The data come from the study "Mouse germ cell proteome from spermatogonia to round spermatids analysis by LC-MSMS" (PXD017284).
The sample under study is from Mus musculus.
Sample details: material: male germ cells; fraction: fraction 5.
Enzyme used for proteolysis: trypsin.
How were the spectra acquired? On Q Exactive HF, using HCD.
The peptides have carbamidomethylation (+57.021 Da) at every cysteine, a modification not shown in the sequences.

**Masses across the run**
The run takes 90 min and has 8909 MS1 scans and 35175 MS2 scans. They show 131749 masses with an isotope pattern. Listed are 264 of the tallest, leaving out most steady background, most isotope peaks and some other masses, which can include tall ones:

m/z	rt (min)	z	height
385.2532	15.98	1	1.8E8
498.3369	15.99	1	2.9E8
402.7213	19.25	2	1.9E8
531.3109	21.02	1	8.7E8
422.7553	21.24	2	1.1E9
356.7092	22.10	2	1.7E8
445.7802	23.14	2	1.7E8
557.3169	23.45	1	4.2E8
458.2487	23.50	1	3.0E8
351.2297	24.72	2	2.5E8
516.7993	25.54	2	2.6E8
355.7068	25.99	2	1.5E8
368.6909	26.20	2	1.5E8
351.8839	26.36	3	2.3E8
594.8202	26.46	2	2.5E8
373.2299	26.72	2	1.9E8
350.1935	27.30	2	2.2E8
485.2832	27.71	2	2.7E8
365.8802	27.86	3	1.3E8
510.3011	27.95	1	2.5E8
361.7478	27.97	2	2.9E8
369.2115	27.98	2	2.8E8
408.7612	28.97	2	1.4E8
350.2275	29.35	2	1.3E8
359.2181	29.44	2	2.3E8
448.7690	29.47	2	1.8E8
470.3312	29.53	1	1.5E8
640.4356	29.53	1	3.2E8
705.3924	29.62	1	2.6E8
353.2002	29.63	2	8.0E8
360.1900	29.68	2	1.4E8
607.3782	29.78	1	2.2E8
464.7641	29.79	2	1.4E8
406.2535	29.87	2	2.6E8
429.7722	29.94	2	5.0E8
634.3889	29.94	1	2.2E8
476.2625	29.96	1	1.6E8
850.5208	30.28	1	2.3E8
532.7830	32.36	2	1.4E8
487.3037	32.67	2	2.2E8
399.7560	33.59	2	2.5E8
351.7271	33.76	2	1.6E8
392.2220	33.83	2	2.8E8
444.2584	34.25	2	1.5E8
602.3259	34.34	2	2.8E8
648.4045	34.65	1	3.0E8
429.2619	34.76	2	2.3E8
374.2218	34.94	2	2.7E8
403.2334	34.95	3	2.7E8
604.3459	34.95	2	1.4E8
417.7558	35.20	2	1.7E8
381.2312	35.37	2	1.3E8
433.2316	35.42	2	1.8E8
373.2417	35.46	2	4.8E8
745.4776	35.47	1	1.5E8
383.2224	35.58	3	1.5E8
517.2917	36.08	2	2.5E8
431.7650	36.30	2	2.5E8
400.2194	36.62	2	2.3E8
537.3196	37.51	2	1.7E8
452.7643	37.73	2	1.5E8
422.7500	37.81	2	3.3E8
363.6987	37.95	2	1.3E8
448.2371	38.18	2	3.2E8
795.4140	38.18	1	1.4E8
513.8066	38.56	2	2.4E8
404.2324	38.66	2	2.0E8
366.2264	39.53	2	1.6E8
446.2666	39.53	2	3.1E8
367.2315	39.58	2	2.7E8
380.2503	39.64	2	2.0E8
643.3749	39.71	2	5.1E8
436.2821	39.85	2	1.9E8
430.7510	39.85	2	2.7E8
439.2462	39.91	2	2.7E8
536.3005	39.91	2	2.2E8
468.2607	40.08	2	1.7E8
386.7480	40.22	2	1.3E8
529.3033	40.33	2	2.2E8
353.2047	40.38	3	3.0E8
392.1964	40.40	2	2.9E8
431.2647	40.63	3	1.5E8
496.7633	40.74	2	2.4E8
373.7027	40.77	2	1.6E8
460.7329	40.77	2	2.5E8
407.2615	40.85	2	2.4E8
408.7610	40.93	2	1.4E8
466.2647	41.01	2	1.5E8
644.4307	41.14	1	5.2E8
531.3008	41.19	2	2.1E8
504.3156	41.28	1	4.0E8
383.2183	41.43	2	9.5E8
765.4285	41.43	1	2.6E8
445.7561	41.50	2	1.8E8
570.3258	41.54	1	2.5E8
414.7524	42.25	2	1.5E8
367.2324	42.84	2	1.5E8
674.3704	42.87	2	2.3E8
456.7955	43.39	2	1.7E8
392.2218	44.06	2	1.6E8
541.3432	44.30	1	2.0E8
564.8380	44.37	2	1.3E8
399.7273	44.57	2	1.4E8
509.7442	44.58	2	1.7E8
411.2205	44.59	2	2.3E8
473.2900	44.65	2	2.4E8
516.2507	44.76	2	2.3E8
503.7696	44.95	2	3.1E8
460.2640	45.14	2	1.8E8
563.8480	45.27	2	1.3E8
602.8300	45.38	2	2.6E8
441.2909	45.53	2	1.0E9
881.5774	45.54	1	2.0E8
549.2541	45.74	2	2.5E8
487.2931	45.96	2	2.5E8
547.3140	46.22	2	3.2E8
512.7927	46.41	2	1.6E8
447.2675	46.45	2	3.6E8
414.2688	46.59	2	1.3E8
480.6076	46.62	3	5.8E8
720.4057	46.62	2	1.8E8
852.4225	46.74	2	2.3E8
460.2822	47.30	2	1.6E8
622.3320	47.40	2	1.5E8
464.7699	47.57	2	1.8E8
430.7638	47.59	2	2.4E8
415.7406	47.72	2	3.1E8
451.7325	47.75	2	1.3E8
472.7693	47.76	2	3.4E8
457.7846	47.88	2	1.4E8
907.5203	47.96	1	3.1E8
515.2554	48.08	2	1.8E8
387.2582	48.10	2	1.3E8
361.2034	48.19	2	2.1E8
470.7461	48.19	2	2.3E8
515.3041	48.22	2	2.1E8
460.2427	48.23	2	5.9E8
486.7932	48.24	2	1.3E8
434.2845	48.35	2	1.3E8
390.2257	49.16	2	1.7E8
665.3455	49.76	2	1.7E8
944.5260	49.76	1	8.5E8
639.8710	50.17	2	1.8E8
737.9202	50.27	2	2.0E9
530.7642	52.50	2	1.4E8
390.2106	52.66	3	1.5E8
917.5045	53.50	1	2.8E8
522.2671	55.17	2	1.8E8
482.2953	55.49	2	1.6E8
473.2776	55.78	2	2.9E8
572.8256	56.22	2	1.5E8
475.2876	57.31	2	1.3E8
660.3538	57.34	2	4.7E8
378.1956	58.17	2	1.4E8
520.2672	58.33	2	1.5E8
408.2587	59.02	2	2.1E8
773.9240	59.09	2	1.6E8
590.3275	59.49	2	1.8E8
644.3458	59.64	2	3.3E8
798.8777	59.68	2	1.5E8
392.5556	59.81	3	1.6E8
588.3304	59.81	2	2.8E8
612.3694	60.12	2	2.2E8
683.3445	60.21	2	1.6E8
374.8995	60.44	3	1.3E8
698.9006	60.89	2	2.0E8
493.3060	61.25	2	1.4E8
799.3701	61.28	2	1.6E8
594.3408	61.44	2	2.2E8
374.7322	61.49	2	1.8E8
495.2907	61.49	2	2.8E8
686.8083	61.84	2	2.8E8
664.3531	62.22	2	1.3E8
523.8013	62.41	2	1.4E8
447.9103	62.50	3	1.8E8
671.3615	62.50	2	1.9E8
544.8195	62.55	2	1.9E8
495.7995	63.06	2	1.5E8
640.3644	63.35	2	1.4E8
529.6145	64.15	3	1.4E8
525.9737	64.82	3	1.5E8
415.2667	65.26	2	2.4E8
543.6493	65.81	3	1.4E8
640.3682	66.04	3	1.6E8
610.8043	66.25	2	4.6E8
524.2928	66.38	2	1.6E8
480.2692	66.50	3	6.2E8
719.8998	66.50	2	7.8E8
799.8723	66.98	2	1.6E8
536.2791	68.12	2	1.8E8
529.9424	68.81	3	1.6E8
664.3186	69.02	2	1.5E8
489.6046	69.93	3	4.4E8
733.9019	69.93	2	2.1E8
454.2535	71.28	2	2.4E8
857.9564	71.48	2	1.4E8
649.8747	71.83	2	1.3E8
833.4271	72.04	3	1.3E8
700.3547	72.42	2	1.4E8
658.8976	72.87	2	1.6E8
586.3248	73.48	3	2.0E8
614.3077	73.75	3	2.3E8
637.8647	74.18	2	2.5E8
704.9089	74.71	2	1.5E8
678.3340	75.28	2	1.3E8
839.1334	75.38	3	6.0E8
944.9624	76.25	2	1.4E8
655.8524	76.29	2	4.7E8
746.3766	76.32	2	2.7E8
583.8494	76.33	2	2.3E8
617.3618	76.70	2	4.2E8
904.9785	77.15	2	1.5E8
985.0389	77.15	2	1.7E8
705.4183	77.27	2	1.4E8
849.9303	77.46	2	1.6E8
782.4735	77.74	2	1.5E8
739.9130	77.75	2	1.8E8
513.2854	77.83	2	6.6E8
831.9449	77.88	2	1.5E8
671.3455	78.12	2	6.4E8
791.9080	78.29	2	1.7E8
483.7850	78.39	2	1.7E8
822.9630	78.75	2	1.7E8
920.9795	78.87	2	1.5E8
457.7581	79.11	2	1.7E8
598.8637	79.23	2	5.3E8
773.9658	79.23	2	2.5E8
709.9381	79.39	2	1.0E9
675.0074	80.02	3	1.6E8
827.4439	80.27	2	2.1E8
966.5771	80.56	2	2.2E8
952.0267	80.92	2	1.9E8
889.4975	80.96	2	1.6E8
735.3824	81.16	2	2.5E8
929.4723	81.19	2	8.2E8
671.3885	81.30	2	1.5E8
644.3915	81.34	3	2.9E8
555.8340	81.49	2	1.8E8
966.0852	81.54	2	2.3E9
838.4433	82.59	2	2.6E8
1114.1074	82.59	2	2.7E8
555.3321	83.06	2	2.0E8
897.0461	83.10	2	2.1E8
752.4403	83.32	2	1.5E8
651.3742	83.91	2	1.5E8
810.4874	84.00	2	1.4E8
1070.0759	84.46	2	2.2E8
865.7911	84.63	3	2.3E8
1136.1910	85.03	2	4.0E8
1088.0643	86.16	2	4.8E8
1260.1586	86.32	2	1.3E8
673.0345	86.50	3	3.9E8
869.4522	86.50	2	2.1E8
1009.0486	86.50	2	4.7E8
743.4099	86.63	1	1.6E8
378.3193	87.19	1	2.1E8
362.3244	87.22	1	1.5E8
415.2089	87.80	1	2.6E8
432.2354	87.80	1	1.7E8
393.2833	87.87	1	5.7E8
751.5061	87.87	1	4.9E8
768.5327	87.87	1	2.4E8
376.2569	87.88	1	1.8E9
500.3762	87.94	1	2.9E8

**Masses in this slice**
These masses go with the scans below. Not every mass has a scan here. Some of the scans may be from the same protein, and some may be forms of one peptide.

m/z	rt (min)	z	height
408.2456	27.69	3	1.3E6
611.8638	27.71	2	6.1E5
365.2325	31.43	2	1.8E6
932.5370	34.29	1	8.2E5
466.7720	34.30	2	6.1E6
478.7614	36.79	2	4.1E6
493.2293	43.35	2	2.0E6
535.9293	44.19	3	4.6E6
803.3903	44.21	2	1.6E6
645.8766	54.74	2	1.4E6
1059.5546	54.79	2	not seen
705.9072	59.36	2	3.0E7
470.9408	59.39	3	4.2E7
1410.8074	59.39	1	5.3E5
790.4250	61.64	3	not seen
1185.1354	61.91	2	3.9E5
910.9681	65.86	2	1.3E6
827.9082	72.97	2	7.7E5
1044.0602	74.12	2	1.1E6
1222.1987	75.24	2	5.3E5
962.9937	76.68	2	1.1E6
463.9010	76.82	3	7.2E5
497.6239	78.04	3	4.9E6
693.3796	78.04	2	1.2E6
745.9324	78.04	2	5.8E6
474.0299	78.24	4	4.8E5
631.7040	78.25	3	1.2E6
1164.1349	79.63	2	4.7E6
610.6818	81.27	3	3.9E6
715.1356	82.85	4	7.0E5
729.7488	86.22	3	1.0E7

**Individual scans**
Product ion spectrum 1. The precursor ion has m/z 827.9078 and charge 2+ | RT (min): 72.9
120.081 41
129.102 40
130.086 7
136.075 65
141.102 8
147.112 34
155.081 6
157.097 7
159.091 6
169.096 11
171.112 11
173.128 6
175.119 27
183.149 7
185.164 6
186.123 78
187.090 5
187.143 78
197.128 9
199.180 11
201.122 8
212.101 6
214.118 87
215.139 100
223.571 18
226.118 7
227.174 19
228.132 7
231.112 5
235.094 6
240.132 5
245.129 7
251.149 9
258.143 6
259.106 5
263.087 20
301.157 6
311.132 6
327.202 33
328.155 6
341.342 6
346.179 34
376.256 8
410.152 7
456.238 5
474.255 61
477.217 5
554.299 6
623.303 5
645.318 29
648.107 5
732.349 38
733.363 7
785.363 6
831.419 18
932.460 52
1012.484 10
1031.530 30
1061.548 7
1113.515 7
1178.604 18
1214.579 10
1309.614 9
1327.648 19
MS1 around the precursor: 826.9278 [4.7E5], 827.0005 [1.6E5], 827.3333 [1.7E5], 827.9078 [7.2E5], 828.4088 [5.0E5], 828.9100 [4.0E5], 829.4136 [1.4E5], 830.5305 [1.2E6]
Top candidate: TLMMFVTVSGNPTEK - very high, 99%
Source protein: LRP chaperone MESD (Mesd, Q9ERE7)
Peak identities: 120.081: Imm-F | 129.102: y1-H2O | 130.086: y1-NH3 | 147.112: y1 | 173.128: int VT-CO | 187.143: a2 | 197.128: b2-H2O | 201.122: int VT | 212.101: int NP | 215.139: b2 | 235.094: int MM-CO | 245.129: int LM | 258.143: y2-H2O | 263.087: int MM | 346.179: b3 | 410.152: int MMF | 456.238: y4-H2O | 474.255: y4 | 477.217: b4 | 645.318: y6 | 732.349: y7 | 831.419: y8 | 932.460: y9 | 1031.530: y10 | 1178.604: y11

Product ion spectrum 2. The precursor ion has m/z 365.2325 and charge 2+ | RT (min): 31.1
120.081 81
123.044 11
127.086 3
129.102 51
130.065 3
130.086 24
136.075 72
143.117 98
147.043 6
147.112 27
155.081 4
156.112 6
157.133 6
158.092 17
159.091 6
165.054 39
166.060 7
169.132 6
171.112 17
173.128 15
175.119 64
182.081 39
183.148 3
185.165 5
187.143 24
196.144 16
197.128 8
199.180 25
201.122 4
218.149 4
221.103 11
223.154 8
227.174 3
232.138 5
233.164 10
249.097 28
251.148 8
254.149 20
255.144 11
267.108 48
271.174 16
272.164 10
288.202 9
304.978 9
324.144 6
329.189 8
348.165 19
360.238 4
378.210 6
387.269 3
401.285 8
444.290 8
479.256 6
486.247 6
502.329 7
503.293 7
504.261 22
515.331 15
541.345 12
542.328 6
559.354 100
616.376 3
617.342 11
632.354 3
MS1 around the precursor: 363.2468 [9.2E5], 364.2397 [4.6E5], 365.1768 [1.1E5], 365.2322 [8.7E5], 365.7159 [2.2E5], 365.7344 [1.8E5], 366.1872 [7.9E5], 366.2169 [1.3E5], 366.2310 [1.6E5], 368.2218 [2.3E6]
Top candidate: AVGTLLR - high, 85%
Source protein: Fanconi anemia group I protein homolog (Fanci, Q8K368)
Peak identities: 143.117: a2 | 158.092: y1-NH3 | 171.112: b2 | 175.119: y1 | 271.174: y2-NH3 | 288.202: y2 | 401.285: y3 | 502.329: y4 | 541.345: y5-H2O | 542.328: y5-NH3 | 559.354: y5

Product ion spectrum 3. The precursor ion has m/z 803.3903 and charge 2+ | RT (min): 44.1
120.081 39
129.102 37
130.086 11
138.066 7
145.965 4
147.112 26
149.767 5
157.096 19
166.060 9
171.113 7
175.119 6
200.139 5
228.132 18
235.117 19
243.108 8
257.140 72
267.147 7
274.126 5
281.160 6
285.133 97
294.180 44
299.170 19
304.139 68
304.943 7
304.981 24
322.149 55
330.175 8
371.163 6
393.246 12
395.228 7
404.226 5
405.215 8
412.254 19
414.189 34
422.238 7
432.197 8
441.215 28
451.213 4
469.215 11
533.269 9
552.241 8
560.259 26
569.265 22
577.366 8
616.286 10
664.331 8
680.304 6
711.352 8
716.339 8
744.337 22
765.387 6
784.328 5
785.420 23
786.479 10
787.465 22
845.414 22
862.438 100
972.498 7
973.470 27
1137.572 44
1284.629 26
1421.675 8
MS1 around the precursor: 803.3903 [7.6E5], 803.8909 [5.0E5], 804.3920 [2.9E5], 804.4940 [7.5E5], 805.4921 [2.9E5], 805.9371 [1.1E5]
Top candidate: SPHFFQPTNQQFK - very high, 99%
Source protein: THO complex subunit 1 (Thoc1, Q8R3N6)
Peak identities: 120.081: Imm-F | 129.102: y1-H2O | 130.086: y1-NH3 | 147.112: y1 | 157.096: a2 | 235.117: int PH | 243.108: int NQ | 257.140: int HF-CO | 285.133: int HF | 294.180: y2 | 304.139: b3-H2O | 322.149: b3 | 371.163: int NQQ | 404.226: y3-H2O | 405.215: y3-NH3 | 422.238: y3 | 432.197: int HFF | 469.215: b4 | 533.269: y4-NH3 | 560.259: int HFFQ | 569.265: int PTNQQ | 616.286: b5 | 664.331: y5 | 711.352: y11²⁺ | 744.337: b6 | 765.387: y6 | 845.414: y7-NH3 | 862.438: y7 | 973.470: y8-NH3 | 1137.572: y9 | 1284.629: y10 | 1421.675: y11

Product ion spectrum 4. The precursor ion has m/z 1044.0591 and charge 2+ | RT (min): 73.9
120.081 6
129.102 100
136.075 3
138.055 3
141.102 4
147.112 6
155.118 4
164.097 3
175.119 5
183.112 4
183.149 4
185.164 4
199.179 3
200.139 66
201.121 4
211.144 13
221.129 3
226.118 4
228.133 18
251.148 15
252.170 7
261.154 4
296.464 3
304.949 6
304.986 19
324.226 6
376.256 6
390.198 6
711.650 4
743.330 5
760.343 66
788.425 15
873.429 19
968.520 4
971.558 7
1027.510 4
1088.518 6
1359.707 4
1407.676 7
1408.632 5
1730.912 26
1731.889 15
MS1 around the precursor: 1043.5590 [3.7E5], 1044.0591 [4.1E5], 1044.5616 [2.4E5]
Top candidate: NIKPLLTAFSQLPGSENEK via the M+1 peak - high, 90%
Source protein: THO complex subunit 1 (Thoc1, Q8R3N6)
Peak identities: 120.081: Imm-F | 129.102: y1-H2O | 147.112: y1 | 183.149: int PL-CO | 200.139: a2 | 211.144: int PL | 228.133: b2 | 324.226: int PLL | 390.198: y3 | 743.330: y7-NH3 | 760.343: y7 | 873.429: y8 | 1088.518: y10 | 1407.676: y13 | 1730.912: y16

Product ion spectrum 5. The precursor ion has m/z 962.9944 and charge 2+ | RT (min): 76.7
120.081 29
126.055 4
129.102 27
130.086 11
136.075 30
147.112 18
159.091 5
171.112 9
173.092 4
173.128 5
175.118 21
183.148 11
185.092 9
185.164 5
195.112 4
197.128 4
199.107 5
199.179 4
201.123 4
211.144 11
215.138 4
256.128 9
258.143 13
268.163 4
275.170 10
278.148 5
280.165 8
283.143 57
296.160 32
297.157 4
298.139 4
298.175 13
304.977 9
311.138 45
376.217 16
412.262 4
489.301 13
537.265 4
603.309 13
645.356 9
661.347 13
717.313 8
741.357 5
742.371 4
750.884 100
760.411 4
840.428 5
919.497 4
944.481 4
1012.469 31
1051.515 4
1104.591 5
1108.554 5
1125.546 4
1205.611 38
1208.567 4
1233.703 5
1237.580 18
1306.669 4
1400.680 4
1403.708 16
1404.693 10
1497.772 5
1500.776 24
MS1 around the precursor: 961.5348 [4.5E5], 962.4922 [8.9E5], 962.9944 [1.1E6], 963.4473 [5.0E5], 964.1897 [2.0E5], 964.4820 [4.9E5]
Top candidate: FYLPPTPGSGFVGDITQK via the M+1 peak - very high, 99%
Source protein: YEATS domain-containing protein 2 (Yeats2, Q3TUF7)
Peak identities: 120.081: Imm-F | 129.102: y1-H2O | 130.086: y1-NH3 | 136.075: Imm-Y | 147.112: y1 | 171.112: int PT-CO | 183.148: int LP-CO | 195.112: int PP | 197.128: int IT-H2O | 199.107: int PT | 211.144: int LP | 215.138: int IT | 256.128: int TPG | 258.143: y2-NH3 | 275.170: y2 | 278.148: int PPT-H2O | 283.143: a2 | 296.160: int PPT | 311.138: b2 | 376.217: y3 | 489.301: y4 | 537.265: int PPTPGS | 603.309: y12²⁺ | 661.347: y6 | 742.371: y15-NH3²⁺ | 750.884: y15²⁺ | 760.411: y7 | 1108.554: y11 | 1205.611: y12 | 1306.669: y13 | 1403.708: y14

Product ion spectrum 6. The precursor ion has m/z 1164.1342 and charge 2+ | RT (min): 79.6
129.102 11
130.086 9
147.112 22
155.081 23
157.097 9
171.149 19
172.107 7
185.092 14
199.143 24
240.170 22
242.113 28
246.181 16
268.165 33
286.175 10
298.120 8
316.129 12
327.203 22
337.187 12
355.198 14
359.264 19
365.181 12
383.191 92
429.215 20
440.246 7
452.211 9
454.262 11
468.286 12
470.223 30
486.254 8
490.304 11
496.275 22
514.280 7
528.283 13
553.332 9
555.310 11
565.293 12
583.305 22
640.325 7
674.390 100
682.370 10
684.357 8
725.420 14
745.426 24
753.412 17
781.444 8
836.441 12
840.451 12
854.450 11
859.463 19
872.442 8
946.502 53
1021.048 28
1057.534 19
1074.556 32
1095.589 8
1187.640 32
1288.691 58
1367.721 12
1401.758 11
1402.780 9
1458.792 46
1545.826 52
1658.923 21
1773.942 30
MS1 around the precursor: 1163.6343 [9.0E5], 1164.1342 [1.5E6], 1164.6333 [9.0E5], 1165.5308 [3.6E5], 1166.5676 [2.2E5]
Top candidate: not identified

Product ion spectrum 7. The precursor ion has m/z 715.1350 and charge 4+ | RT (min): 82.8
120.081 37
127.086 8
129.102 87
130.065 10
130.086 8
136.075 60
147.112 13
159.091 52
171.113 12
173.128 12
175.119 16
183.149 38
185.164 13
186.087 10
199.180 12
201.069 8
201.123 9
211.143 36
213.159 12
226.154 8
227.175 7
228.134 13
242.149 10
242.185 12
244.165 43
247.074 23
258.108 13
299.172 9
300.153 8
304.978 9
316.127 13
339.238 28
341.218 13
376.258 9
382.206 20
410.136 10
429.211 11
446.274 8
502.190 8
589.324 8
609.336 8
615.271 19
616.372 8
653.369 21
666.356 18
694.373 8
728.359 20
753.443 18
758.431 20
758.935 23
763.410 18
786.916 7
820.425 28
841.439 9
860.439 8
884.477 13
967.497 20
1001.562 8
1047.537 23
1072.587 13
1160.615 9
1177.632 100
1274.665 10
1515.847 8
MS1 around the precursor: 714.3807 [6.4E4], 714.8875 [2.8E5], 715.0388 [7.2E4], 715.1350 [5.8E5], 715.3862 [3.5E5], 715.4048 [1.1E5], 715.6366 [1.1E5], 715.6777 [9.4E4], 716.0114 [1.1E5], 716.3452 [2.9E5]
Top candidate: unidentified

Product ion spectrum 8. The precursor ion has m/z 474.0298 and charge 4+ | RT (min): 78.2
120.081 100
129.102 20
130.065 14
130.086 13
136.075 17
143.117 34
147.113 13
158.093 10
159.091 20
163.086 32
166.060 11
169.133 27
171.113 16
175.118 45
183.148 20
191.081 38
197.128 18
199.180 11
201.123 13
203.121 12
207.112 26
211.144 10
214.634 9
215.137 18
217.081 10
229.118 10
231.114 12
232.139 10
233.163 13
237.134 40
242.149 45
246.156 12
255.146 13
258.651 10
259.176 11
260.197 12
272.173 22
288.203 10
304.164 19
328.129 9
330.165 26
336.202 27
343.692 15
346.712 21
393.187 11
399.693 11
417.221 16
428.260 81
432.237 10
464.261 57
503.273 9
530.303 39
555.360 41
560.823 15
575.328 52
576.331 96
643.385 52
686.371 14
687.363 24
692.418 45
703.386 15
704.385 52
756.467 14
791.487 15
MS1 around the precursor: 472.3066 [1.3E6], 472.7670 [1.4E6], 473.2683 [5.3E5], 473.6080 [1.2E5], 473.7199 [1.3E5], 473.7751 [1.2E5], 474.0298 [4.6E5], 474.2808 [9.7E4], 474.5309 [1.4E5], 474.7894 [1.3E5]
Top candidate: VHVQPVITDLVHGLLPR - very high, 99%
Source protein: Methyltransferase HEMK2 (Hemk2, Q6SKR2)
Peak identities: 158.093: y1-NH3 | 175.118: y1 | 237.134: b2 | 255.146: y2-NH3 | 272.173: y2 | 330.165: int ITD | 336.202: b3 | 346.712: y6²⁺ | 464.261: b4 | 555.360: y5 | 560.823: y10²⁺ | 692.418: y6 | 791.487: y7

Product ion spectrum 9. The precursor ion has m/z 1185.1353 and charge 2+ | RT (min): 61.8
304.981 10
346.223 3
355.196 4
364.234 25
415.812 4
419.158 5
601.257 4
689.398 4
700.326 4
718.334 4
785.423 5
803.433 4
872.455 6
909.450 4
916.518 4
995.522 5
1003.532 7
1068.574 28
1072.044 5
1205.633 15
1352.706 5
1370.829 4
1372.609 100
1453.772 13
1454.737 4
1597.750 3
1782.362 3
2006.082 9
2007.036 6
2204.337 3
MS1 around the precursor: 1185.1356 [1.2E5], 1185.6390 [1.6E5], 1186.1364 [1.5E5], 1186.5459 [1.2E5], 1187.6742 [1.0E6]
Top candidate: LIHPIDNITFHPVSPVVNNSR - very high, 99%
Source protein: Abasic site processing protein HMCES (Hmces, Q8R1M0)
Peak identities: 346.223: b3-H2O | 364.234: b3 | 689.398: b6 | 785.423: y7 | 803.433: b7 | 872.455: y8 | 916.518: b8 | 1003.532: y18²⁺ | 1068.574: y10 | 1072.044: y19²⁺ | 1205.633: y11 | 1352.706: y12 | 1453.772: y13

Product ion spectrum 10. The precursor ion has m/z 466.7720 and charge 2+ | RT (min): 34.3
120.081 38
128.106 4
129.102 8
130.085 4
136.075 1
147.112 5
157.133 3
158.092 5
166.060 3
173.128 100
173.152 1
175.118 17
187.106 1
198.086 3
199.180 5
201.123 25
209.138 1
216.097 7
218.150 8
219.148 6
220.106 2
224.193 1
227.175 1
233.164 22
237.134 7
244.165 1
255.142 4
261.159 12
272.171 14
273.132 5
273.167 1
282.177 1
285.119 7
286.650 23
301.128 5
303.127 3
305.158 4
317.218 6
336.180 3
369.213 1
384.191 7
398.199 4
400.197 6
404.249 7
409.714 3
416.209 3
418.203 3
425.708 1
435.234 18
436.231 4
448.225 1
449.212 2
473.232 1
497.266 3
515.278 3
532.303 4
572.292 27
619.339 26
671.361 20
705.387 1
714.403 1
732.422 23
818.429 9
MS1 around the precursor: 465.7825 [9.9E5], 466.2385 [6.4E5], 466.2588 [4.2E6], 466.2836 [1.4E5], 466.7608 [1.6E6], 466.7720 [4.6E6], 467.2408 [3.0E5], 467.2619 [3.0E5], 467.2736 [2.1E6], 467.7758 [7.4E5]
Top candidate: SLLSQSVAK - very high, 99%
Source protein: Cytochrome b-c1 complex subunit 2, mitochondrial (Uqcrc2, Q9DB77)
Peak identities: 129.102: y1-H2O | 130.085: y1-NH3 | 147.112: y1 | 173.128: a2 | 201.123: b2 | 218.150: y2 | 285.119: int SQS-H2O | 303.127: int SQS | 317.218: y3 | 404.249: y4 | 515.278: y5-NH3 | 532.303: y5 | 619.339: y6 | 732.422: y7

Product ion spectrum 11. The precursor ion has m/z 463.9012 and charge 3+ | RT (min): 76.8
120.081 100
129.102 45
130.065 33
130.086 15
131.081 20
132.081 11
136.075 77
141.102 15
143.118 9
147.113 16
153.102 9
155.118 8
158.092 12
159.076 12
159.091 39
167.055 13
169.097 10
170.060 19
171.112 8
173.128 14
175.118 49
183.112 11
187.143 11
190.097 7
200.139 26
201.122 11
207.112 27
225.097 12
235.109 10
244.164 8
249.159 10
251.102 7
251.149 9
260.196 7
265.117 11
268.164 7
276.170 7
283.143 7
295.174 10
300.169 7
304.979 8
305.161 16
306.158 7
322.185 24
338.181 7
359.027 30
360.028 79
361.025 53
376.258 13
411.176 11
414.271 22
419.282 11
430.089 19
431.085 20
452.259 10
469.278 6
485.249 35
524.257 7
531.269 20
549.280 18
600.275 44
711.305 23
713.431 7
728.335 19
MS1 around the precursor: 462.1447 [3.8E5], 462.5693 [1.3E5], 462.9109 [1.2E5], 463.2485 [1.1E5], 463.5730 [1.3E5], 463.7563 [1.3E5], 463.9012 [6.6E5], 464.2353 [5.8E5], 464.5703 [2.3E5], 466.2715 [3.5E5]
Top candidate: KFWSLQDYFR - very high, 99%
Source protein: THO complex subunit 1 (Thoc1, Q8R3N6)
Peak identities: 120.081: Imm-F | 136.075: Imm-Y | 158.092: y1-NH3 | 159.091: Imm-W | 175.118: y1 | 276.170: b2 | 305.161: y2-NH3 | 322.185: y2 | 485.249: y3 | 531.269: b4-H2O | 549.280: b4 | 600.275: y4 | 711.305: y5-NH3 | 728.335: y5

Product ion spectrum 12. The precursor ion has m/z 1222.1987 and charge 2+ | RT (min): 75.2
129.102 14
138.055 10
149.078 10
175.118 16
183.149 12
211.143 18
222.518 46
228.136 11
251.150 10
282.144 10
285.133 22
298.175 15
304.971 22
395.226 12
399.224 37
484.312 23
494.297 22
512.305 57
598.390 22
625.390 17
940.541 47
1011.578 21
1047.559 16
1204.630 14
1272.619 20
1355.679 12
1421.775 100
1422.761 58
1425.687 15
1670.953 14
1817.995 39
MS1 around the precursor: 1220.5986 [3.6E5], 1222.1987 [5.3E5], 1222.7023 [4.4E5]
Top candidate: LPTTVLPISVPNQAAPSSAPVAIAK via the M+1 peak - high, 90%
Source protein: YEATS domain-containing protein 2 (Yeats2, Q3TUF7)
Peak identities: 129.102: y1-H2O | 183.149: a2 | 211.143: b2 | 298.175: int PIS | 395.226: b4-H2O | 399.224: int PTTV | 484.312: y5-NH3 | 494.297: b5-H2O | 512.305: b5 | 598.390: y6 | 625.390: b6 | 940.541: y10 | 1011.578: y11 | 1421.775: y15 | 1817.995: y19

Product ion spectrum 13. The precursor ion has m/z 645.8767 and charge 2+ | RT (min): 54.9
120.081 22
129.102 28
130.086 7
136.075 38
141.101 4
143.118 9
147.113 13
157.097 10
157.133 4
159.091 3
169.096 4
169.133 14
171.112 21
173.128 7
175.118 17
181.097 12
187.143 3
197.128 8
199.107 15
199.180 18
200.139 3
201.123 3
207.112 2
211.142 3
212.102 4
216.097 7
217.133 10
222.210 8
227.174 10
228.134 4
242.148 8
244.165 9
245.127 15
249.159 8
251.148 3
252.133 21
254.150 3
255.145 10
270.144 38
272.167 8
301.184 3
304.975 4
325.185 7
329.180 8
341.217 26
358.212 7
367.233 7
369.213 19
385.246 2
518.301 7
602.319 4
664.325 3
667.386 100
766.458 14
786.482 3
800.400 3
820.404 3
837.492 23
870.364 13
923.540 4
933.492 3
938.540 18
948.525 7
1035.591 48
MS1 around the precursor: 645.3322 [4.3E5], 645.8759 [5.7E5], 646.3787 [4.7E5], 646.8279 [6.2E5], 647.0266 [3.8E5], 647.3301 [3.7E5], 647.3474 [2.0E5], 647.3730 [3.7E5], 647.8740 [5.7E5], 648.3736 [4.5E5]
Top candidate: VGVPTAVPNLAPR - very high, 99%
Source protein: a variant or close relative of Polyadenylate-binding protein (Pabpc4, Q6PHQ9)
Peak identities: 129.102: a2 | 157.097: b2 | 175.118: y1 | 252.133: int PTA-H2O | 254.150: int GVP | 255.145: y2-NH3 | 270.144: int PTA | 325.185: int PNL | 369.213: int VPTA | 518.301: y10²⁺ | 667.386: y6 | 766.458: y7 | 837.492: y8 | 938.540: y9 | 1035.591: y10

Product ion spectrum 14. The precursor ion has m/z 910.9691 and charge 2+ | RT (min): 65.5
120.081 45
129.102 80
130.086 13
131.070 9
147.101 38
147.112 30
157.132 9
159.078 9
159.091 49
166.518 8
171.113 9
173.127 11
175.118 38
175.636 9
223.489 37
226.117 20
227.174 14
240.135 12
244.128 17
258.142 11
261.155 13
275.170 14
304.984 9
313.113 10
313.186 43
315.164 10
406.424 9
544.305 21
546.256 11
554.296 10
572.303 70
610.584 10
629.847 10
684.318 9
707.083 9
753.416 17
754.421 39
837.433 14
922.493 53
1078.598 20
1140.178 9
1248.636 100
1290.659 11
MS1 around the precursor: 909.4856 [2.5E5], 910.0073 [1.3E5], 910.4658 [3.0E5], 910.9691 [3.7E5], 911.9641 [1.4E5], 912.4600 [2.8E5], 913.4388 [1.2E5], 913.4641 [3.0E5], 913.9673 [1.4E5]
Top candidate: KDASGLPQWSSQFLQK via the M+1 peak - high, 90%
Source protein: Abasic site processing protein HMCES (Hmces, Q8R1M0)
Peak identities: 120.081: Imm-F | 129.102: y1-H2O | 130.086: y1-NH3 | 147.112: y1 | 159.078: int AS | 159.091: Imm-W | 171.113: int GL | 226.117: b2-H2O | 244.128: b2 | 258.142: y2-NH3 | 275.170: y2 | 315.164: b3 | 544.305: a6 | 554.296: b6-H2O | 572.303: b6 | 837.433: y7 | 1248.636: y10

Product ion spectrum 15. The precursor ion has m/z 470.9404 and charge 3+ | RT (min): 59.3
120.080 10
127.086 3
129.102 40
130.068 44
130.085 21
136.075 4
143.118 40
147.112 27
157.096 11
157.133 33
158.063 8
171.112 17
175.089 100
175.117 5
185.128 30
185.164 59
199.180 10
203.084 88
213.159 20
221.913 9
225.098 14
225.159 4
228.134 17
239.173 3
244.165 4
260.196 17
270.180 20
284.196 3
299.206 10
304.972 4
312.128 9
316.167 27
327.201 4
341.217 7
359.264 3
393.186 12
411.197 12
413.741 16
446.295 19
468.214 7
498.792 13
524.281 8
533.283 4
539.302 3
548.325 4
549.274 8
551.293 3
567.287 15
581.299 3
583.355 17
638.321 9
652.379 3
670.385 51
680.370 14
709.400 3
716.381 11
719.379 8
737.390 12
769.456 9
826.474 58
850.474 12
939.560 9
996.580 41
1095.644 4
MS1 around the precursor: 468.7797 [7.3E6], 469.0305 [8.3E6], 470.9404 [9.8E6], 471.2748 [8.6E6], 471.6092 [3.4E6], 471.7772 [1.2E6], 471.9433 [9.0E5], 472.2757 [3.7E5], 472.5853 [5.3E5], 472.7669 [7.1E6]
Top candidate: MALVGLGVSHSVLK - very high, 99%
Source protein: Cytochrome b-c1 complex subunit 2, mitochondrial (Uqcrc2, Q9DB77)
Peak identities: 129.102: y1-H2O | 130.085: y1-NH3 | 143.118: int GL-CO | 147.112: y1 | 157.096: int VG | 157.133: int AL-CO | 171.112: int GL | 175.089: a2 | 185.128: int AL | 185.164: int LV-CO | 203.084: b2 | 213.159: int LV | 225.098: int SH | 228.134: int GLG | 260.196: y2 | 270.180: int LVG | 284.196: int ALV | 312.128: int SHS | 316.167: b3 | 327.201: int VGLG | 341.217: int ALVG | 359.264: y3 | 411.197: int VSHS | 413.741: y8²⁺ | 446.295: y4 | 498.792: y10²⁺ | 548.325: y11²⁺ | 583.355: y5 | 652.379: y6-H2O | 670.385: y6 | 769.456: y7 | 826.474: y8 | 939.560: y9 | 996.580: y10 | 1095.644: y11

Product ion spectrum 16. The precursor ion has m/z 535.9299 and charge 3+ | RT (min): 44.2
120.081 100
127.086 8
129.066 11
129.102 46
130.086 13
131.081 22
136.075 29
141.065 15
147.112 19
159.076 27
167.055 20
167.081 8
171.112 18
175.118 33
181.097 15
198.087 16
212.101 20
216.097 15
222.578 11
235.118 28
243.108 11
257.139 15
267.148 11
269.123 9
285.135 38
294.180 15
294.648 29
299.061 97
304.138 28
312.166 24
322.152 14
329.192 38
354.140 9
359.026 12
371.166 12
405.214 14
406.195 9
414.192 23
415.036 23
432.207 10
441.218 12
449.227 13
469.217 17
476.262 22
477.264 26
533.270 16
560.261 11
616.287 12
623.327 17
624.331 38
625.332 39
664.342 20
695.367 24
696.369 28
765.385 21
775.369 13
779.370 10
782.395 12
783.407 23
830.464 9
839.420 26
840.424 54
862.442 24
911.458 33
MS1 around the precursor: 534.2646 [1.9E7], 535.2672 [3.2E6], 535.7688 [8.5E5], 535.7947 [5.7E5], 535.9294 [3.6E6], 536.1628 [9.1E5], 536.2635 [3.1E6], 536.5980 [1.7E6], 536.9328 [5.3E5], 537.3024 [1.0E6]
Same neutral mass as scan 3, at another charge and at about the same time. Recurring here: that scan's b3, b4, b5, y1, y2, y5, y6 and y7.
Top candidate: SPHFFQPTNQQFK - very high, 99%
Source protein: THO complex subunit 1 (Thoc1, Q8R3N6)
Peak identities: 120.081: Imm-F | 129.102: y1-H2O | 130.086: y1-NH3 | 147.112: y1 | 167.081: b2-H2O | 294.180: y2 | 304.138: b3-H2O | 322.152: b3 | 371.166: int NQQ | 405.214: y3-NH3 | 469.217: b4 | 533.270: y4-NH3 | 560.261: int HFFQ | 616.287: b5 | 664.342: y5 | 765.385: y6 | 862.442: y7

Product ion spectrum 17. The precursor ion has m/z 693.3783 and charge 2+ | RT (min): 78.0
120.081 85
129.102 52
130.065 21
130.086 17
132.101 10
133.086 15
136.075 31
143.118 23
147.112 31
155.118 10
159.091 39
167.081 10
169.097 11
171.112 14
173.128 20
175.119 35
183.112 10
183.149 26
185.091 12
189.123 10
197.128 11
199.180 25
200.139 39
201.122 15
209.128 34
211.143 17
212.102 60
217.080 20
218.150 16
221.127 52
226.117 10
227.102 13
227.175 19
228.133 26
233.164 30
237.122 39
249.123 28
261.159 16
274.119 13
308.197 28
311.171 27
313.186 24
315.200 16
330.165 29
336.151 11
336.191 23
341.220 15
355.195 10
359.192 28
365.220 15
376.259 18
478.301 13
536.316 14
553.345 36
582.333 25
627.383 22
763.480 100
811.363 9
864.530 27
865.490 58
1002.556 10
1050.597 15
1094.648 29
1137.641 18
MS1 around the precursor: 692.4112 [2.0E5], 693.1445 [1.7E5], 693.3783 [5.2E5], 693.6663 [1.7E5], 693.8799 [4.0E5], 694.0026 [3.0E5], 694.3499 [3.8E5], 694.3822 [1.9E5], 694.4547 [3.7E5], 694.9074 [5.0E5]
Top candidate: TFSWTPLPPALR - very high, 99%
Source protein: Fanconi anemia core complex-associated protein 20 (Faap20, Q3UN58)
Peak identities: 120.081: Imm-F | 159.091: Imm-W | 175.119: y1 | 221.127: a2 | 249.123: b2 | 308.197: int PLP | 336.151: b3 | 536.316: y5-NH3 | 553.345: y5 | 763.480: y7 | 864.530: y8 | 1050.597: y9 | 1137.641: y10

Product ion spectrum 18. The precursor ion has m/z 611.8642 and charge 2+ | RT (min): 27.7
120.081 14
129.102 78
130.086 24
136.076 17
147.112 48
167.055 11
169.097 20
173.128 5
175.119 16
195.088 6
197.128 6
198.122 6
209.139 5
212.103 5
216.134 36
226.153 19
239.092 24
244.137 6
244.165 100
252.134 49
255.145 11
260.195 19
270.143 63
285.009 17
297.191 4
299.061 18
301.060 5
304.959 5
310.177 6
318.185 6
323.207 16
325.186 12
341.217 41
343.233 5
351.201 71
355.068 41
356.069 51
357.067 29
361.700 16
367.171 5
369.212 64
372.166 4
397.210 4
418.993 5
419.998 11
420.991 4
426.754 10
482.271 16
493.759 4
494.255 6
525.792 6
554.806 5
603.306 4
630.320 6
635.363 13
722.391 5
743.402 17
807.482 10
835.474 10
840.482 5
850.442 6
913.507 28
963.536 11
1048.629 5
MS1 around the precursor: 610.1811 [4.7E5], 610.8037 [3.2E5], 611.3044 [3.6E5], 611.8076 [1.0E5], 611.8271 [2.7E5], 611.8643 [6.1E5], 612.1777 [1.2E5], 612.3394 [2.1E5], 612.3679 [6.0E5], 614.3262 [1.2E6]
Top candidate: RIIHDSLQLK - high, 90%
Source protein: RNA N(6)-adenosine-methyltransferase METTL16 (Mettl16, Q9CQG2)
Peak identities: 129.102: y1-H2O | 130.086: y1-NH3 | 147.112: y1 | 260.195: y2 | 318.185: b5²⁺ | 361.700: b6²⁺ | 482.271: b8²⁺ | 635.363: b5 | 722.391: b6 | 807.482: a7 | 835.474: b7 | 963.536: b8

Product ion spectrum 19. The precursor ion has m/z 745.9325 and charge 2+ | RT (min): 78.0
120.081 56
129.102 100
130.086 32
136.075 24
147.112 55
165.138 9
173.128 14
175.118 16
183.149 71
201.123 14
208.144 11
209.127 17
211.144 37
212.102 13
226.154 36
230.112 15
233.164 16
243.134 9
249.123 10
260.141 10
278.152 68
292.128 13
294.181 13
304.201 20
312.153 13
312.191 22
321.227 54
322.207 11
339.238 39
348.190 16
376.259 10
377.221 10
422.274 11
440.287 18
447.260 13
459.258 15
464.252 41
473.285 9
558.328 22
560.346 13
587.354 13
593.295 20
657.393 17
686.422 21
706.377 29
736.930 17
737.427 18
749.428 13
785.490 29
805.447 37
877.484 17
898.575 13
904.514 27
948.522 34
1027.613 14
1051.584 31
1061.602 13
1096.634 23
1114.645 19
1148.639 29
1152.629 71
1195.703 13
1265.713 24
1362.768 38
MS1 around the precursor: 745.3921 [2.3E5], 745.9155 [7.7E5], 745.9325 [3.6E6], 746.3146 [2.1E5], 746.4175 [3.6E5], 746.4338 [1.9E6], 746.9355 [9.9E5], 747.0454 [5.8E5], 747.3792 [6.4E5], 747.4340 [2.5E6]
Top candidate: KPITFVVLESVMK - very high, 99%
Source protein: RNA N(6)-adenosine-methyltransferase METTL16 (Mettl16, Q9CQG2)
Peak identities: 120.081: Imm-F | 129.102: y1-H2O | 130.086: y1-NH3 | 147.112: y1 | 183.149: int PI-CO | 208.144: b2-H2O | 209.127: b2-NH3 | 211.144: int PI | 226.154: b2 | 243.134: int LE | 249.123: int TF | 260.141: y2-H2O | 278.152: y2 | 294.181: int PIT-H2O | 312.191: int PIT | 321.227: b3-H2O | 339.238: b3 | 348.190: int TFV | 377.221: y3 | 422.274: b4-H2O | 440.287: b4 | 447.260: int TFVV | 459.258: int PITF | 464.252: y4 | 558.328: int PITFV | 587.354: b5 | 593.295: y5 | 657.393: int PITFVV | 686.422: b6 | 706.377: y6 | 736.930: parent-H2O²⁺ | 737.427: parent-NH3²⁺ | 785.490: b7 | 805.447: y7 | 898.575: b8 | 904.514: y8 | 1027.613: b9 | 1051.584: y9 | 1096.634: b10-H2O | 1114.645: b10 | 1152.629: y10 | 1195.703: b11-H2O | 1265.713: y11 | 1362.768: y12

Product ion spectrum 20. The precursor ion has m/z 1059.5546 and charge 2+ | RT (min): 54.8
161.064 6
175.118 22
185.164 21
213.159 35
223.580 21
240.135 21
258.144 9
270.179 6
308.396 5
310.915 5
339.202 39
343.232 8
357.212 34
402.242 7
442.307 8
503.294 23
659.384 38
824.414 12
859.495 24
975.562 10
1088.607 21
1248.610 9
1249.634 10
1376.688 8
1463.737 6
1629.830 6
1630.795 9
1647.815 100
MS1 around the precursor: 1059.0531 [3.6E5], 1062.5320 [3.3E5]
Top candidate: VLGSLPSSQCTQSIGVTQVR via the M+1 peak - very high, 99%
Source protein: Fanconi anemia group I protein homolog (Fanci, Q8K368)
Peak identities: 175.118: y1 | 185.164: a2 | 213.159: b2 | 240.135: int LGS-H2O | 258.144: int LGS | 270.179: b3 | 339.202: b4-H2O | 357.212: b4 | 402.242: y3 | 503.294: y4 | 659.384: y6 | 824.414: y15²⁺ | 859.495: y8 | 1088.607: y10 | 1376.688: y12 | 1463.737: y13 | 1629.830: y15-H2O | 1630.795: y15-NH3 | 1647.815: y15

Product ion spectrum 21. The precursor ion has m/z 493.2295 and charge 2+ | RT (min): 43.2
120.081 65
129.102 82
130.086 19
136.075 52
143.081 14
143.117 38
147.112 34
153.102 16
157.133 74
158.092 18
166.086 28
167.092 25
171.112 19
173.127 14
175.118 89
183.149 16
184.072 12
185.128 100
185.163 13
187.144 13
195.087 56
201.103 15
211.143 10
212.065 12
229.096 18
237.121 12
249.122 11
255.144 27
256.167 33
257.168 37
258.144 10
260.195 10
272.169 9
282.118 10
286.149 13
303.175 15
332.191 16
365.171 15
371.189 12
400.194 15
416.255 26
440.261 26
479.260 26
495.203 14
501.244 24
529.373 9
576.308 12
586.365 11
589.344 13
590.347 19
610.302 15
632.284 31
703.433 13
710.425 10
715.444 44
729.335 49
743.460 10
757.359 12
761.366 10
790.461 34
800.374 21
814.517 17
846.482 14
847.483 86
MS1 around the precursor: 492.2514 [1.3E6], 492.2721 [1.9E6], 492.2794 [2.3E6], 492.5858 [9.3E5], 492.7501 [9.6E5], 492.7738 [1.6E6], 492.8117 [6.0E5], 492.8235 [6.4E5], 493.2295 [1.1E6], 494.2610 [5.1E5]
Top candidate: NNFMFGQK - high, 90%
Source protein: Heterogeneous nuclear ribonucleoprotein L (Hnrnpl, Q8R081)
Peak identities: 120.081: Imm-F | 129.102: y1-H2O | 130.086: y1-NH3 | 147.112: y1 | 212.065: b2-NH3 | 229.096: b2 | 258.144: y2-NH3 | 332.191: y3 | 479.260: y4 | 610.302: y5 | 757.359: y6

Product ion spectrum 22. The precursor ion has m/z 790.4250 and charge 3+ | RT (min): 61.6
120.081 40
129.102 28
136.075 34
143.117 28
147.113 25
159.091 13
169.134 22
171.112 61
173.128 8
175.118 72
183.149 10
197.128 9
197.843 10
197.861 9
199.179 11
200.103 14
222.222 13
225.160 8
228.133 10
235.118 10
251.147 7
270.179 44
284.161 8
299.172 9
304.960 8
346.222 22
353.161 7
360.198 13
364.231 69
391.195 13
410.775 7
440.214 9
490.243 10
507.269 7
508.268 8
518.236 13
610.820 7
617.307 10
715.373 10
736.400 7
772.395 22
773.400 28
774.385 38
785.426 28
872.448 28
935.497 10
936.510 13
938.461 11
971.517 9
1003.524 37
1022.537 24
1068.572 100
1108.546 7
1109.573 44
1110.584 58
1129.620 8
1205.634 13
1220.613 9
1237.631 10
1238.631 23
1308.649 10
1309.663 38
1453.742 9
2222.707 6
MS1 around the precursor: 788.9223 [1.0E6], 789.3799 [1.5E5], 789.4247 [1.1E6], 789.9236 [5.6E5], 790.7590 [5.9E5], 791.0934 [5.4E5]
The same neutral mass as scan 9, in a different charge state and at about the same time. Recurring here: scan 9's b3, y7, y8, y10, y11, y13 and y18²⁺.
Top candidate: LIHPIDNITFHPVSPVVNNSR - high, 90%
Source protein: Abasic site processing protein HMCES (Hmces, Q8R1M0)
Peak identities: 120.081: Imm-F | 175.118: y1 | 199.179: a2 | 284.161: int PVS | 346.222: b3-H2O | 364.231: b3 | 440.214: int PIDN | 490.243: y4 | 785.426: y7 | 872.448: y8 | 971.517: y9 | 1003.524: y18²⁺ | 1068.572: y10 | 1205.634: y11 | 1453.742: y13

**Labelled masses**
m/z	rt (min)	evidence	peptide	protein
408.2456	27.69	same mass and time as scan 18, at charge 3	RIIHDSLQLK	Mettl16
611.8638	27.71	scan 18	RIIHDSLQLK	Mettl16
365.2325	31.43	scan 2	AVGTLLR	Fanci
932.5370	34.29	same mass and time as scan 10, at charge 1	SLLSQSVAK	Uqcrc2
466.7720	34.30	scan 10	SLLSQSVAK	Uqcrc2
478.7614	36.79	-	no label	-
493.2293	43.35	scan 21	NNFMFGQK	Hnrnpl
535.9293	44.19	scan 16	SPHFFQPTNQQFK	Thoc1
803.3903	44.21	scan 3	SPHFFQPTNQQFK	Thoc1
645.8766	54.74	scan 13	VGVPTAVPNLAPR	a variant or close relative of Pabpc4
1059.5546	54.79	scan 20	VLGSLPSSQCTQSIGVTQVR via the M+1 peak	Fanci
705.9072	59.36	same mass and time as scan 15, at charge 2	MALVGLGVSHSVLK	Uqcrc2
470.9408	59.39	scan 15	MALVGLGVSHSVLK	Uqcrc2
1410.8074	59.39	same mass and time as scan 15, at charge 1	MALVGLGVSHSVLK	Uqcrc2
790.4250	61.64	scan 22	LIHPIDNITFHPVSPVVNNSR	Hmces
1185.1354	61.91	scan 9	LIHPIDNITFHPVSPVVNNSR	Hmces
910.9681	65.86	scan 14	KDASGLPQWSSQFLQK via the M+1 peak	Hmces
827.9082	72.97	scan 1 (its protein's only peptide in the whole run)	TLMMFVTVSGNPTEK	Mesd (rests on one peptide)
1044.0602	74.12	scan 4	NIKPLLTAFSQLPGSENEK via the M+1 peak	Thoc1
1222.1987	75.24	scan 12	LPTTVLPISVPNQAAPSSAPVAIAK via the M+1 peak	Yeats2
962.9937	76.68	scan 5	FYLPPTPGSGFVGDITQK via the M+1 peak	Yeats2
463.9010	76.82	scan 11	KFWSLQDYFR	Thoc1
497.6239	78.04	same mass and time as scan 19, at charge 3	KPITFVVLESVMK	Mettl16
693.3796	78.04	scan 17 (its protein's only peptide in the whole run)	TFSWTPLPPALR	Faap20 (rests on one peptide)
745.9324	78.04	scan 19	KPITFVVLESVMK	Mettl16
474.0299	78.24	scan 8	VHVQPVITDLVHGLLPR	Hemk2
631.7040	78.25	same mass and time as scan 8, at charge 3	VHVQPVITDLVHGLLPR	Hemk2
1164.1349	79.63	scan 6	no label	-
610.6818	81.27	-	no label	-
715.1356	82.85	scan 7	no label	-
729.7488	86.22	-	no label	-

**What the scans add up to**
- Scans 2 and 20: 2 peptides of Fanconi anemia group I protein homolog (Fanci, Q8K368). These scans cover residues 42-48 and 548-567 of its 1330 residues.
- Scans 3, 4, 11 and 16: 3 peptides of THO complex subunit 1 (Thoc1, Q8R3N6). These scans cover residues 29-47, 237-246 and 504-516 of its 657 residues.
- Scans 5 and 12: 2 peptides of YEATS domain-containing protein 2 (Yeats2, Q3TUF7). These scans cover residues 1069-1093 and 1305-1322 of its 1407 residues.
- Scans 9, 14 and 22: 2 peptides of Abasic site processing protein HMCES (Hmces, Q8R1M0). These scans cover residues 239-259 and 305-320 of its 353 residues.
- Scans 10 and 15: 2 peptides of Cytochrome b-c1 complex subunit 2, mitochondrial (Uqcrc2, Q9DB77). These scans cover residues 218-231 and 307-315 of its 453 residues.
- Scans 18 and 19: 2 peptides of RNA N(6)-adenosine-methyltransferase METTL16 (Mettl16, Q9CQG2). These scans cover residues 230-239 and 310-322 of its 553 residues.